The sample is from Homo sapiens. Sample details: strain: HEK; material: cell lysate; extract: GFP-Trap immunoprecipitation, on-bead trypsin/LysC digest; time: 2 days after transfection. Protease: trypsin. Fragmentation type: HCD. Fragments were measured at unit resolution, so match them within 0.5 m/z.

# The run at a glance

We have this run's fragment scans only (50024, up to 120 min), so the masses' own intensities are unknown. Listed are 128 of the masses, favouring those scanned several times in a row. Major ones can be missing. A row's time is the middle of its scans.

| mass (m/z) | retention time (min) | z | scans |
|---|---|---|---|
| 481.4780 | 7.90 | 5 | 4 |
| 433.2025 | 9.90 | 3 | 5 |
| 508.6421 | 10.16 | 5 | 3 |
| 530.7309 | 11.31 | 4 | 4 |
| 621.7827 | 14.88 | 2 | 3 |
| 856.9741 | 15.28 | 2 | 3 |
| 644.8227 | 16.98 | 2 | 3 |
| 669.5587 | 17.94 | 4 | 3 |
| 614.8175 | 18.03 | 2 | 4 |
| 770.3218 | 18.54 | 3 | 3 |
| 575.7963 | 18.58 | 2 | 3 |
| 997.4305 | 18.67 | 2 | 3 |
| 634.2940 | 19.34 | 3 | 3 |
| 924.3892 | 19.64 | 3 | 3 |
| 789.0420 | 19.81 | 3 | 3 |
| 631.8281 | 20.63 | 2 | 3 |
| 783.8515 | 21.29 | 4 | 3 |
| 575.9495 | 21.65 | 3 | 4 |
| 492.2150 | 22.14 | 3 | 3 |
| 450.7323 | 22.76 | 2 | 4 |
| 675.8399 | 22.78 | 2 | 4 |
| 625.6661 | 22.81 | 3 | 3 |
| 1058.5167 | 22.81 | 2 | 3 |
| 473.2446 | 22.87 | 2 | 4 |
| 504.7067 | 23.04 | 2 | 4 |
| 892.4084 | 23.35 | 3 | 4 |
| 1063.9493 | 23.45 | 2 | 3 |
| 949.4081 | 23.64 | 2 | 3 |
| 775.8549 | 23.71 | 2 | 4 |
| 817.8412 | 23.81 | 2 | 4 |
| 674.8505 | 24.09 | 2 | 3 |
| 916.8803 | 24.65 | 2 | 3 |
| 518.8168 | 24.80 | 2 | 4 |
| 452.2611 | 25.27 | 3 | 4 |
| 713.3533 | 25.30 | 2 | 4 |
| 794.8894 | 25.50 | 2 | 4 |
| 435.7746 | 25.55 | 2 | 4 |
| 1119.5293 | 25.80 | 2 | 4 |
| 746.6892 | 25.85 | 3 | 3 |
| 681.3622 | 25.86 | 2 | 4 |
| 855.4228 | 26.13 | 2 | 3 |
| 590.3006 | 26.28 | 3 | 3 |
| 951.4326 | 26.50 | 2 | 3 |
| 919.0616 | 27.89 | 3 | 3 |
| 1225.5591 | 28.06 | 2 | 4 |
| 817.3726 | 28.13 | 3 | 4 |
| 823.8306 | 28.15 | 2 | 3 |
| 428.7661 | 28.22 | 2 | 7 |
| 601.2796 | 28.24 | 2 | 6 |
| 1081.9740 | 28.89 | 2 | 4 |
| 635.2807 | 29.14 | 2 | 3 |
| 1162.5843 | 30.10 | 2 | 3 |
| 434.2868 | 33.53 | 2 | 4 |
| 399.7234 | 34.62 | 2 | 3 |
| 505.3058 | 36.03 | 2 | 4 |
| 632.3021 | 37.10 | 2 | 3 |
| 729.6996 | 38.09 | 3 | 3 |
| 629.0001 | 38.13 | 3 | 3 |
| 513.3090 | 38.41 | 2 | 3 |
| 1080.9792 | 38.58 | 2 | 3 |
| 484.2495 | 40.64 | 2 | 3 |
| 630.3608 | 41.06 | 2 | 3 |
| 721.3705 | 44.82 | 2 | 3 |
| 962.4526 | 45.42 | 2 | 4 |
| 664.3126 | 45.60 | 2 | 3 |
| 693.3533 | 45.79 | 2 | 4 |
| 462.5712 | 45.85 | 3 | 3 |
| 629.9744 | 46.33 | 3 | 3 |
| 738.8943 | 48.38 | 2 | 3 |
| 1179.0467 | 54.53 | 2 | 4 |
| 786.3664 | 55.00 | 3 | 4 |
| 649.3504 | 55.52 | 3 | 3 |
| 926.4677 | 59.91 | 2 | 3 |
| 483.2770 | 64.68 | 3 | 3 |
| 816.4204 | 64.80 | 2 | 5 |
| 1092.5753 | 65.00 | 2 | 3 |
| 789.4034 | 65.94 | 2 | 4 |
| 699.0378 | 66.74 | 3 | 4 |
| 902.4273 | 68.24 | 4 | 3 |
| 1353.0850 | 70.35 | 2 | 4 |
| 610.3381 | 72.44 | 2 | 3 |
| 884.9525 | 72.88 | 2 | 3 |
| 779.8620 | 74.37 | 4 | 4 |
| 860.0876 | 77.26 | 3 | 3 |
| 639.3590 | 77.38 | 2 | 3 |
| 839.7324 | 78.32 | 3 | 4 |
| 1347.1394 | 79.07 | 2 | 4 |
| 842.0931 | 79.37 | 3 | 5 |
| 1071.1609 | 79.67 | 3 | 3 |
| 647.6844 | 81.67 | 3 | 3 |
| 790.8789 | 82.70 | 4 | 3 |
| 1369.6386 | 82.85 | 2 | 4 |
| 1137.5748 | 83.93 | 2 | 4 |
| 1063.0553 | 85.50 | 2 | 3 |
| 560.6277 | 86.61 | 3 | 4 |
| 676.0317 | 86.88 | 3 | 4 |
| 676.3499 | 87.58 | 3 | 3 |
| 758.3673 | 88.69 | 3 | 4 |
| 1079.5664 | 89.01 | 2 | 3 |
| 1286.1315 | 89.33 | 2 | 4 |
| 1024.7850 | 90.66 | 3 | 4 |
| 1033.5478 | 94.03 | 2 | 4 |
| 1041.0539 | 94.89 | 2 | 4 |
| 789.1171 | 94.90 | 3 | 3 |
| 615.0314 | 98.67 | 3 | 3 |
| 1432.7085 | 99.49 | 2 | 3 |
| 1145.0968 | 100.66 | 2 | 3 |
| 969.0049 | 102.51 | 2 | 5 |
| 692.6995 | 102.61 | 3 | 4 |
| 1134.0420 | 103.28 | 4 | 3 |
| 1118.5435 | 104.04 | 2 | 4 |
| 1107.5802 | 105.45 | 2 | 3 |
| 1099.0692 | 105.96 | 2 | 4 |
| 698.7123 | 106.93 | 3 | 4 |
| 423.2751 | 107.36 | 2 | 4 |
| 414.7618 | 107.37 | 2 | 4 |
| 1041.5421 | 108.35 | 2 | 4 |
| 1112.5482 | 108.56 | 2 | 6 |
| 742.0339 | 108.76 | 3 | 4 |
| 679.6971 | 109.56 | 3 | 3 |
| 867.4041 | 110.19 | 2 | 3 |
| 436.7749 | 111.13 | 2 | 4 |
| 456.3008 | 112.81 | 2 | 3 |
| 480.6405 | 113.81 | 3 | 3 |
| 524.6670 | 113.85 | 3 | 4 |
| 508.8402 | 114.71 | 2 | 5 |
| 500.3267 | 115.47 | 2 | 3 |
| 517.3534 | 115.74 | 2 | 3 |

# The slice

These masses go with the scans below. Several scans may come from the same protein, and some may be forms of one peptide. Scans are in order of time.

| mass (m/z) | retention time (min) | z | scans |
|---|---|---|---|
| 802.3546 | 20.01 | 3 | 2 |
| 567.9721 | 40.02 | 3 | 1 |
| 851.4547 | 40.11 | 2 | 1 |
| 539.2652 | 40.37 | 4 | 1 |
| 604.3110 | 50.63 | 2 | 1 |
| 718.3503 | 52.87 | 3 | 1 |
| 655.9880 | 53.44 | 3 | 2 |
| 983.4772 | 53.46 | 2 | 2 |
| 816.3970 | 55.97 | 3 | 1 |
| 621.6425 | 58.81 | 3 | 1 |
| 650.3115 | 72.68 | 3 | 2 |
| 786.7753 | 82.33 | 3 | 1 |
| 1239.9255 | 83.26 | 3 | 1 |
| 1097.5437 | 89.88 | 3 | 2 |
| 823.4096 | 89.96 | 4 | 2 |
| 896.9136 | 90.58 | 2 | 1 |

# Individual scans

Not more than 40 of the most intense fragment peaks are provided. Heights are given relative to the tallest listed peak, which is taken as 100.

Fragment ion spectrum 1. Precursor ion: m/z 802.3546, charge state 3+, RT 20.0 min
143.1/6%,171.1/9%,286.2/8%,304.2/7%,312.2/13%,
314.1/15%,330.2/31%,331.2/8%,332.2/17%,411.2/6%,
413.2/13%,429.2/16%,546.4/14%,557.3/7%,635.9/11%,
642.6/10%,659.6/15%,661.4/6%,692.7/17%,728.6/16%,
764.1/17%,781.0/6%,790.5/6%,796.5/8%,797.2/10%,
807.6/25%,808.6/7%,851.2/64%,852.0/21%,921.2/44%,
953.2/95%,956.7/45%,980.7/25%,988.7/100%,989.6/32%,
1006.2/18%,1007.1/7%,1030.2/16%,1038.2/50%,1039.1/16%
Identified fragments: 851.2: y15^2, 171.1: b2 +GL, 286.2: b3 +D, 546.4: b5 +IF, 332.2: y3-NH3, 728.6: b14-H2O^2, 143.1: a2, 796.5: parent-H2O^3
Proposed peptide: GLDIFSAFSSMESTMVYSCSSR
Probability: 60%

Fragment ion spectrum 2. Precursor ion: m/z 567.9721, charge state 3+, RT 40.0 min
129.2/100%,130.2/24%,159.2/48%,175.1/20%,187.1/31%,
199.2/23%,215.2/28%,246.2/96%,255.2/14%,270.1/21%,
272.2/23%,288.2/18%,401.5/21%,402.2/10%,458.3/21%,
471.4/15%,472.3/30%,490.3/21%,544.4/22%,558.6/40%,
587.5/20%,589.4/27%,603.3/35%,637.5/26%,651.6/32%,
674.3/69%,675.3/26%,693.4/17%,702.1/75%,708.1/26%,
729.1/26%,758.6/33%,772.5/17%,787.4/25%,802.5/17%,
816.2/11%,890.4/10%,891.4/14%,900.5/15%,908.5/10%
Identified fragments: 175.1: y1 +R, 246.2: y2 +A, 490.3: y4 +ED, 603.3: y5 +L, 674.3: y6 +A, 802.5: y7 +K, 458.3: y8^2 +I, 587.5: y10^2 +EE, 651.6: y11^2 +K, 708.1: y12^2 +L, 472.3: y12^3, 772.5: y13^2 +E, 816.2: y14^2 +S, 544.4: y14^3, 159.2: b2 +AS, 288.2: b3 +E, 787.4: b7, 900.5: b8 +I, 729.1: b13^2, 270.1: b3-H2O, 675.3: y6 iso1
Proposed peptide: ASELKEEIKALEDAR
Probability: 99%

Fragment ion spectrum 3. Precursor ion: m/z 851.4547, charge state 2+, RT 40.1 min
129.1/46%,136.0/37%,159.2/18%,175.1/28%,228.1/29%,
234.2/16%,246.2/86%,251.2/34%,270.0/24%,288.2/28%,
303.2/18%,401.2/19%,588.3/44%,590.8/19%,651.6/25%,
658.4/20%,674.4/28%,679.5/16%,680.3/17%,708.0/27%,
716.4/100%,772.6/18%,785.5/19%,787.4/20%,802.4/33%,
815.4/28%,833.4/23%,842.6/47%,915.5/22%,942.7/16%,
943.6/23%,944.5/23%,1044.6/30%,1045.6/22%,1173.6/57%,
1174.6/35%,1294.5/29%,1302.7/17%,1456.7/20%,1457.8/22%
The same neutral mass as scan 2, in a different charge state and at about the same time. Recurring here: that scan's b7, y1, y2, y6, y7, y11^2, y12^2 and y13^2.
Identified fragments: 175.1: y1 +R, 246.2: y2 +A, 674.4: y6, 802.4: y7 +K, 915.5: y8 +I, 1044.6: y9 +E, 1173.6: y10 +E, 651.6: y11^2 +K, 708.0: y12^2 +L, 772.6: y13^2 +E, 159.2: b2 +AS, 288.2: b3 +E, 401.2: b4 +L, 658.4: b6 +KE, 787.4: b7 +E, 1456.7: b13, 228.1: y2-H2O, 785.5: y7-NH3, 270.0: b3-H2O, 842.6: parent-H2O^2, 1045.6: y9 iso1, 1174.6: y10 iso1, 1457.8: b13 iso1
Proposed peptide: ASELKEEIKALEDAR
Probability: 99%

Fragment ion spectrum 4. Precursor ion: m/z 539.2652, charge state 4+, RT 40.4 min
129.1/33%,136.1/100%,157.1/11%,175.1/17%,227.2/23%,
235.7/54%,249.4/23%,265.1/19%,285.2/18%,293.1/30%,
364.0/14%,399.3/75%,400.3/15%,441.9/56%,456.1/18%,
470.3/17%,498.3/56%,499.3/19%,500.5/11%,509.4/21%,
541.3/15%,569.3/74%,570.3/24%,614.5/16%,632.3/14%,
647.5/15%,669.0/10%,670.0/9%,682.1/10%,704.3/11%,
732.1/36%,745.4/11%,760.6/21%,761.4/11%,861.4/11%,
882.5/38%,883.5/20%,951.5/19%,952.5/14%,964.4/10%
Identified fragments: 175.1: y1 +R, 632.3: y5, 745.4: y6 +L, 882.5: y7 +H, 441.9: y7^2, 509.4: y8^2 +C[+31.9898], 647.5: y10^2 +YL, 399.3: b3 +RQN, 498.3: b4 +V, 861.4: b7 +AYE, 157.1: y1-H2O, 129.1: a1, 470.3: a4, 541.3: a5, 285.2: b2 or y2-H2O, 569.3: b5 or b9^2, 136.1: imm Y, 400.3: b3 iso1, 499.3: b4 iso1, 883.5: y7 iso1
Proposed peptide: RQNVAYEYLC[+31.9898]HLEEAKR
Probability: 40%

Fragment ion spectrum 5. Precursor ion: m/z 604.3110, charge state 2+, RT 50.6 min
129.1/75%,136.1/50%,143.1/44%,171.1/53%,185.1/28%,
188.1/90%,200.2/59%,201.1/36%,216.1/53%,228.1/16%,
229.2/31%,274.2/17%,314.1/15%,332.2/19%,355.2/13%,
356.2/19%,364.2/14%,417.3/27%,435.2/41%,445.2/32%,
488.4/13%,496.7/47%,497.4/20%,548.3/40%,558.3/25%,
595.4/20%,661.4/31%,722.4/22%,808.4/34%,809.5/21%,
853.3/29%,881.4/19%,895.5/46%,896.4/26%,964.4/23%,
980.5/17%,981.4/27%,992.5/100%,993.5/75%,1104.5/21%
Identified fragments: 364.2: y3 +CNK, 435.2: y4 +A, 548.3: y5 +I, 661.4: y6 +L, 808.4: y7 +F, 895.5: y8 +S, 992.5: y9 +P, 496.7: y9^2, 216.1: b2 +NT, 129.1: y1-H2O, 417.3: y4-H2O, 188.1: a2, 595.4: parent-H2O^2, 809.5: y7 iso1, 896.4: y8 iso1, 993.5: y9 iso1
Proposed peptide: NTPSFLIACNK
Probability: 90%

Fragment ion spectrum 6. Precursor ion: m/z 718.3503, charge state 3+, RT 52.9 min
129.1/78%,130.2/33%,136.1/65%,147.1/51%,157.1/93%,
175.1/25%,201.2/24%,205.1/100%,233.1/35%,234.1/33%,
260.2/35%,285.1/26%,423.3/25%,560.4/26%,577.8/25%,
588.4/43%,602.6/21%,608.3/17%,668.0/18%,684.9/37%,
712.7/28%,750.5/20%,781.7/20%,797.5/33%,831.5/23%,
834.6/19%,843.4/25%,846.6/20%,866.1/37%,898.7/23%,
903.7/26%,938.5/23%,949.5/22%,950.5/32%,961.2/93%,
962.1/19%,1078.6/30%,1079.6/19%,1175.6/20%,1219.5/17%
Identified fragments: 147.1: y1 +K, 260.2: y2 +L, 423.3: y3 +Y, 560.4: y4 +H, 949.5: y7 +EFI, 1078.6: y8 +E, 608.3: y9^2 +H, 781.7: y12^2 +TVF, 903.7: y14^2 +DK, 961.2: y15^2 +D, 684.9: y16^3 +M, 233.1: b2 +TM, 797.5: b13^2, 866.1: b14^2 +H, 577.8: b14^3, 129.1: y1-H2O, 205.1: a2, 602.6: b10^2 or y14^3, 938.5: b8 or b15-H2O^2, 712.7: parent-H2O^3, 136.1: imm Y, 1079.6: y8 iso1
Proposed peptide: TMDDKTVFHEEFIHYLK
Probability: 99%

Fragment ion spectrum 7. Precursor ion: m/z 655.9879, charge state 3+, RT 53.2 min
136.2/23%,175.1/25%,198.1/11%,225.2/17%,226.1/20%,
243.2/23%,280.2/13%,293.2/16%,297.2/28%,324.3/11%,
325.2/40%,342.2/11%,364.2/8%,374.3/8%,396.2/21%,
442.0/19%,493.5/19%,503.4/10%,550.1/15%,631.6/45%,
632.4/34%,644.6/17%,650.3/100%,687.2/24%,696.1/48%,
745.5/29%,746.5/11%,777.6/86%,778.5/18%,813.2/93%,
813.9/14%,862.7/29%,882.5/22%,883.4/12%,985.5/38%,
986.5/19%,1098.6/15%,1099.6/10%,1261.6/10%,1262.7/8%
Identified fragments: 175.1: y1 +R, 374.3: y3 +AK, 503.4: y4 +E, 632.4: y5 +E, 745.5: y6 +L, 882.5: y7 +H, 442.0: y7^2, 985.5: y8 +C, 493.5: y8^2, 1098.6: y9 +L, 550.1: y9^2, 1261.6: y10 +Y, 631.6: y10^2, 696.1: y11^2 +E, 777.6: y12^2 +Y, 813.2: y13^2 +A, 862.7: y14^2 +V, 243.2: b2 +QN, 342.2: b3 +V, 225.2: b2-H2O, 226.1: b2-NH3, 324.3: b3-H2O, 325.2: b3-NH3, 396.2: b4-NH3, 650.3: parent-H2O^3, 136.2: imm Y, 746.5: y6 iso1, 883.4: y7 iso1, 986.5: y8 iso1, 1099.6: y9 iso1, 1262.7: y10 iso1
Proposed peptide: QNVAYEYLCHLEEAKR
Probability: 90%

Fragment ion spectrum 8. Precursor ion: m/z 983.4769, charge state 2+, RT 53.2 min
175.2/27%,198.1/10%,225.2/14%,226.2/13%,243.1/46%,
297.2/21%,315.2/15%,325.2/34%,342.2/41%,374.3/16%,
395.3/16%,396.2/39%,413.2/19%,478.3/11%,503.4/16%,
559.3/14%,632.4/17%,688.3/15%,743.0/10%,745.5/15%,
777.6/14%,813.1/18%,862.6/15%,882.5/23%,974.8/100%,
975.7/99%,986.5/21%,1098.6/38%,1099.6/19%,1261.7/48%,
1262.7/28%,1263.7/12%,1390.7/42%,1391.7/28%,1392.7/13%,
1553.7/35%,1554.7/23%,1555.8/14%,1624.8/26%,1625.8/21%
Same neutral mass as scan 7, at another charge and at about the same time. Shared peaks include that scan's y5, y6, y7, y9, y10, y12^2, y13^2 and y14^2.
Identified fragments: 175.2: y1 +R, 374.3: y3 +AK, 503.4: y4 +E, 632.4: y5 +E, 745.5: y6 +L, 882.5: y7 +H, 1098.6: y9 +LC, 1261.7: y10 +Y, 1390.7: y11 +E, 1553.7: y12 +Y, 777.6: y12^2, 1624.8: y13 +A, 813.1: y13^2, 862.6: y14^2 +V, 243.1: b2 +QN, 342.2: b3 +V, 413.2: b4 +A, 225.2: b2-H2O, 325.2: b3-NH3, 395.3: b4-H2O, 396.2: b4-NH3, 559.3: b5-NH3, 688.3: b6-NH3, 974.8: parent-H2O^2, 1099.6: y9 iso1, 1262.7: y10 iso1, 1391.7: y11 iso1, 1554.7: y12 iso1, 1625.8: y13 iso1
Proposed peptide: QNVAYEYLCHLEEAKR
Probability: 90%

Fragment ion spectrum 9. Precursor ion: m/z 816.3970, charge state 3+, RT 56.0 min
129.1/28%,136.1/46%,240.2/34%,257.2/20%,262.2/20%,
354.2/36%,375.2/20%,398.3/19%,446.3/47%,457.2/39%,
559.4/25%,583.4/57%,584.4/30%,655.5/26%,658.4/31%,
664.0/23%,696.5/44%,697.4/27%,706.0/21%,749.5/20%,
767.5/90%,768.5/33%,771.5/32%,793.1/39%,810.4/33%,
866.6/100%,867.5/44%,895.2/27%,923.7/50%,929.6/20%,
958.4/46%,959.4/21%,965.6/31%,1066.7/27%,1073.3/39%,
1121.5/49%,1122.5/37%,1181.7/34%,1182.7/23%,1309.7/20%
Identified fragments: 262.2: y2 +SR, 375.2: y3 +L, 446.3: y4 +A, 583.4: y5 +H, 696.5: y6 +L, 767.5: y7 +A, 866.6: y8 +V, 965.6: y9 +V, 1066.7: y10 +T, 1181.7: y11 +D, 1309.7: y12 +Q, 655.5: y12^2, 706.0: y13^2 +T, 793.1: y15^2 +SS, 895.2: y17^2 +GF, 923.7: y18^2 +G, 257.2: b2 +QQ, 129.1: b2^2, 240.2: b2-NH3, 354.2: b3-NH3, 457.2: b4-NH3, 749.5: y14^2 or y7-H2O, 810.4: parent-H2O^3, 768.5: y7 iso1, 867.5: y8 iso1, 1182.7: y11 iso1
Proposed peptide: QQNCQGGFSSTQDTVVALHALSR
Probability: 90%

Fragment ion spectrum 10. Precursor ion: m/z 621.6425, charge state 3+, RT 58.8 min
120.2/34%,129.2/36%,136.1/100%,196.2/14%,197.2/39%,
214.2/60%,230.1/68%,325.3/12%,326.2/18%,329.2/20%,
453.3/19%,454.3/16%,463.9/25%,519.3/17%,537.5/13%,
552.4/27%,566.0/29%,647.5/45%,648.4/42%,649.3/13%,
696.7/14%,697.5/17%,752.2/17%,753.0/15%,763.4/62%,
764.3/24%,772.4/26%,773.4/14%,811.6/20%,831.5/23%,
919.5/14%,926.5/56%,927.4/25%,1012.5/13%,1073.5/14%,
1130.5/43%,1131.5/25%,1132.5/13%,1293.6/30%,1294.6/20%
Identified fragments: 519.3: y4, 648.4: y5 +E, 763.4: y6 +D, 926.5: y7 +Y, 463.9: y7^2, 1073.5: y8 +F, 537.5: y8^2, 1130.5: y9 +G, 566.0: y9^2, 1293.6: y10 +Y, 647.5: y10^2, 696.7: y11^2 +V, 811.6: y13^2 +TQ, 129.2: y1-H2O, 326.2: b3-NH3, 453.3: b4-H2O, 552.4: b5-H2O, 919.5: b8-H2O, 214.2: a2, 120.2: imm F, 136.1: imm Y, 649.3: y5 iso1, 764.3: y6 iso1, 927.4: y7 iso1, 1131.5: y9 iso1, 1294.6: y10 iso1
Proposed peptide: QITQVYGFYDECLRK
Probability: 90%

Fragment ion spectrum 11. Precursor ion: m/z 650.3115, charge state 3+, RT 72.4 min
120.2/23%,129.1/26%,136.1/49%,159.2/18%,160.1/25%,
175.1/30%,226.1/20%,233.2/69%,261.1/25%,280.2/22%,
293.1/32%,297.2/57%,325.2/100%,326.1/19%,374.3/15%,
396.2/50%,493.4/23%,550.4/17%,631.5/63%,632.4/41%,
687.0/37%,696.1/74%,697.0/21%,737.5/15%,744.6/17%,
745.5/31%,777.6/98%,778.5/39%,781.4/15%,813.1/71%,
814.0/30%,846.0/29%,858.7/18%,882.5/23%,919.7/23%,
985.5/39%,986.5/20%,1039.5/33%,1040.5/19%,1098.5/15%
Against scan 8, the neutral mass is about 17.03 Da lighter. The peaks in common include that scan's y1, y3, y6, y7, y9, y12^2 and y13^2. Moved by the same mass: scan 8's b2 to 226.1, b3 to 325.2, b4 to 396.2.
Identified fragments: 175.1: y1 +R, 374.3: y3 +AK, 745.5: y6 +LEE, 882.5: y7 +H, 985.5: y8 +C, 493.4: y8^2, 1098.5: y9 +L, 631.5: y10^2 +Y, 696.1: y11^2 +E, 777.6: y12^2 +Y, 813.1: y13^2 +A, 919.7: y15^2 +NV, 226.1: b2 +[-17.0265]-QN, 325.2: b3 +V, 396.2: b4 +A, 280.2: b5^2 +Y, 297.2: a3, 136.1: imm Y, 986.5: y8 iso1
Proposed peptide: [-17.0265]-QNVAYEYLCHLEEAKR
Probability: 90%

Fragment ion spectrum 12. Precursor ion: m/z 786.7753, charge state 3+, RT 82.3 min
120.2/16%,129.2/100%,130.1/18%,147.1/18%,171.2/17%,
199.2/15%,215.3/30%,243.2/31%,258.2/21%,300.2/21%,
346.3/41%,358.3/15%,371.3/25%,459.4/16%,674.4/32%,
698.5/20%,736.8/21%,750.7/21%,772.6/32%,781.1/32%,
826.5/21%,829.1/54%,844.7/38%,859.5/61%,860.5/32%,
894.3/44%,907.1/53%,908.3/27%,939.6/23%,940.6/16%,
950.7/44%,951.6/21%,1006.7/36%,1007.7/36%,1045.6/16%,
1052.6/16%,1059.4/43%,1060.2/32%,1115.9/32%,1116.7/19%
Identified fragments: 147.1: y1 +K, 346.3: y3 +AQ, 859.5: y8, 1006.7: y9 +F, 1059.4: y19^2, 1115.9: y20^2 +L, 371.3: b3 +KLE, 300.2: b5^2 +EV, 698.5: b6 +V, 826.5: b7 +Q, 939.6: b8 +I, 1052.6: b9 +L, 750.7: b13^2, 129.2: y1-H2O, 258.2: y2-NH3, 781.1: parent-H2O^3, 120.2: imm F, 860.5: y8 iso1, 940.6: b8 iso1
Proposed peptide: KLEEVVQILGDKFPCTLVAQK
Probability: 90%

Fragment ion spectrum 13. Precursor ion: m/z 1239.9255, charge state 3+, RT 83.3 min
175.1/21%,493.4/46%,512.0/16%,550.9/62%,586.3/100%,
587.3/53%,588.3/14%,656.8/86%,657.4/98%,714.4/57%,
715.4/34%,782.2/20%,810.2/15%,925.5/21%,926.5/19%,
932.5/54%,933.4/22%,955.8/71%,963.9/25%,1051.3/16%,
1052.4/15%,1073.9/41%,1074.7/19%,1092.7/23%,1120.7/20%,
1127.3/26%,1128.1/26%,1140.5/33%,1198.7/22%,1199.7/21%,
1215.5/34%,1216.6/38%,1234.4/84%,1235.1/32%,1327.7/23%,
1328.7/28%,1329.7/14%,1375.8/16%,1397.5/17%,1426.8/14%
Identified fragments: 175.1: y1 +R, 493.4: y9^2, 550.9: y10^2 +D, 1215.5: y11 +D, 656.8: y12^2 +P, 714.4: y13^2 +D, 1397.5: y25^2, 1140.5: y30^3, 1216.6: y32^3 +LD, 925.5: b8, 512.0: b9^2 +P, 1120.7: b30^3, 1327.7: b12-H2O, 1328.7: b12-NH3, 963.9: y17^2 or b25^3, 1329.7: b12-NH3 iso1
Proposed peptide: ALDRLQEVPHEGPMCDLLWSDPDDRGGWGISPR
Probability: 90%

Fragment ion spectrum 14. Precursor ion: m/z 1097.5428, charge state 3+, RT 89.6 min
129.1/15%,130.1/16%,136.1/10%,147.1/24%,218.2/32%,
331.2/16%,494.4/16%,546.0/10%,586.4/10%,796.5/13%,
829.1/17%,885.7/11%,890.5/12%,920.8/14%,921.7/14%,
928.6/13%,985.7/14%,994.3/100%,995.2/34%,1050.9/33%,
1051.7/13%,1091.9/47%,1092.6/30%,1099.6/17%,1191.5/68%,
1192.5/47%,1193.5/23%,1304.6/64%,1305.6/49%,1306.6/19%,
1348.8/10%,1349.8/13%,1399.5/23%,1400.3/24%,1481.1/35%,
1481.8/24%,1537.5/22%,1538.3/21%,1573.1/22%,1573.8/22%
Identified fragments: 147.1: y1 +K, 218.2: y2 +A, 331.2: y3 +L, 494.4: y4 +Y, 546.0: y10^2, 1348.8: y12 +EE, 994.3: y18^2, 1050.9: y19^2 +L, 890.5: b7, 1191.5: b10 +GED, 1304.6: b11 +L, 1349.8: b24^2, 1399.5: b25^2 +V, 1481.1: b26^2 +Y, 1537.5: b27^2 +L, 1573.1: b28^2 +A, 130.1: y1-NH3, 1573.8: y14-NH3, 1400.3: y26-H2O^2, 129.1: a1 or y1-H2O, 136.1: imm Y, 1192.5: b10 iso1, 1305.6: b11 iso1
Proposed peptide: RWMEACLGEDLPPTTELEEGLRNGVYLAK
Probability: 90%

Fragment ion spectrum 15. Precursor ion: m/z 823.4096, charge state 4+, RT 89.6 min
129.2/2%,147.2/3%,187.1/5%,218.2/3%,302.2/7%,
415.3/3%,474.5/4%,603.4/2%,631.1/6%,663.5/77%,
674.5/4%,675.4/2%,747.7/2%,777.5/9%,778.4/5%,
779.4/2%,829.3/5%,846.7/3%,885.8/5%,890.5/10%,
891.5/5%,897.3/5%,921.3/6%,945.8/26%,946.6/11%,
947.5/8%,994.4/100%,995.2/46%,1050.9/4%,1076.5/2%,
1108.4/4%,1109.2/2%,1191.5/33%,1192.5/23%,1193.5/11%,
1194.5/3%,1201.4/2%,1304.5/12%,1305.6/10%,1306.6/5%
The same neutral mass as scan 14, at another charge and at about the same time. The peaks in common include scan 14's b7, b10, b11, y1, y2, y18^2 and y19^2.
Identified fragments: 147.2: y1 +K, 218.2: y2 +A, 846.7: y15^2, 945.8: y17^2 +PT, 994.4: y18^2 +P, 663.5: y18^3, 1050.9: y19^2 +L, 1108.4: y20^2 +D, 1201.4: y22^2 +GE, 603.4: b4, 302.2: b4^2, 674.5: b5 +A, 777.5: b6 +C, 890.5: b7 +L, 1076.5: b9 +GE, 1191.5: b10 +D, 1304.5: b11 +L, 675.4: b5 iso1, 778.4: b6 iso1, 891.5: b7 iso1, 1192.5: b10 iso1, 1305.6: b11 iso1
Proposed peptide: RWMEACLGEDLPPTTELEEGLRNGVYLAK
Probability: 90%

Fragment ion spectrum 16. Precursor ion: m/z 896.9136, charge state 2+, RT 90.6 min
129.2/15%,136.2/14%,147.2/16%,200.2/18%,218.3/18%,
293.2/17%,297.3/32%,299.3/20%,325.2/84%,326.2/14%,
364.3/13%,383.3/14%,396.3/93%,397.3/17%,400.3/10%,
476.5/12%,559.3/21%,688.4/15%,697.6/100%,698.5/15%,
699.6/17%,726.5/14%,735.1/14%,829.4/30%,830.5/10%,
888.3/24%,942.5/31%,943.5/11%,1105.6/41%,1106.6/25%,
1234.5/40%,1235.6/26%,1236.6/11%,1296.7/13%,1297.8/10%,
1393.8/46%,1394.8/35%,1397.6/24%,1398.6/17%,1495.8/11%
Compared with scan 11, the neutral mass is about 156.10 Da lighter. Shared peaks include scan 11's b3 and b4. Shifted by that mass, divided by the ion's charge: that scan's y3 to 218.3 (y2 here), y7 to 726.5 (y6 here), y8 to 829.4 (y7 here), y9 to 942.5 (y8 here), y12^2 to 699.6 (y11^2 here).
Identified fragments: 147.2: y1 +K, 218.3: y2 +A, 476.5: y4 +EE, 726.5: y6 +HL, 829.4: y7 +C, 942.5: y8 +L, 1105.6: y9 +Y, 1234.5: y10 +E, 1397.6: y11 +Y, 699.6: y11^2, 735.1: y12^2 +A, 325.2: b3 +[-17.0265]-QNV, 396.3: b4 +A, 559.3: b5 +Y, 688.4: b6 +E, 129.2: y1-H2O, 200.2: y2-H2O, 297.3: a3, 888.3: parent-H2O^2, 136.2: imm Y, 397.3: b4 iso1, 830.5: y7 iso1, 943.5: y8 iso1, 1106.6: y9 iso1, 1235.6: y10 iso1, 1398.6: y11 iso1
Proposed peptide: [-17.0265]-QNVAYEYLCHLEEAK
Probability: 90%

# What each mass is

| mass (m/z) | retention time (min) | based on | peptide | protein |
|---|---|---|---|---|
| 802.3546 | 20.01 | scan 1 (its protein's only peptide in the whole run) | GLDIFSAFSSMESTMVYSCSSR (uncertain) | MYPN, if the peptide is right (rests on one peptide) |
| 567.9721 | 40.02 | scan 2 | ASELKEEIKALEDAR | NCAPG |
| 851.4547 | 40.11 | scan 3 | ASELKEEIKALEDAR | NCAPG |
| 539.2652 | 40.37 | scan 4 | RQNVAYEYLC[+31.9898]HLEEAKR (only a guess) | IQGAP1, if the peptide is right |
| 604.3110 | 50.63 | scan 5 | NTPSFLIACNK | SRPRB |
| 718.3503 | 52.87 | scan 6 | TMDDKTVFHEEFIHYLK | NCAPG |
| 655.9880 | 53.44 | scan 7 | QNVAYEYLCHLEEAKR | IQGAP1 |
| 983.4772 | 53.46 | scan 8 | QNVAYEYLCHLEEAKR | IQGAP1 |
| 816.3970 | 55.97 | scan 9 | QQNCQGGFSSTQDTVVALHALSR | A2M of Bos taurus, a contaminant |
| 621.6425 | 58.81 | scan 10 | QITQVYGFYDECLRK | PPP2CA (or a close relative) |
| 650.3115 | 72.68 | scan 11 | [-17.0265]-QNVAYEYLCHLEEAKR | IQGAP1 |
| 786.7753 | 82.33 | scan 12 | KLEEVVQILGDKFPCTLVAQK | ITPA |
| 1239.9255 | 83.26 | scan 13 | ALDRLQEVPHEGPMCDLLWSDPDDRGGWGISPR | PPP2CA (or a close relative) |
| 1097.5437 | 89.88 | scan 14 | RWMEACLGEDLPPTTELEEGLRNGVYLAK | IQGAP1 |
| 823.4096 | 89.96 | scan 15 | RWMEACLGEDLPPTTELEEGLRNGVYLAK | IQGAP1 |
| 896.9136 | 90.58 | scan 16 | [-17.0265]-QNVAYEYLCHLEEAK | IQGAP1 |

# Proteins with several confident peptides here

- Scans 2, 3 and 6: 2 peptides of Condensin complex subunit 3 (NCAPG, Q9BPX3). These scans cover residues 37-53 and 518-532 of its 1015 residues.
- Scans 7, 8, 11, 14, 15 and 16: 3 peptides of Ras GTPase-activating-like protein IQGAP1 (IQGAP1, P46940). These scans cover residues 37-80 of its 1657 residues. Scan 4 may belong here too.
- Scans 10 and 13: 2 peptides of Serine/threonine-protein phosphatase 2A catalytic subunit alpha isoform (PPP2CA, P67775). These scans cover residues 122-136 and 182-214 of its 309 residues. Each could also come from a close relative.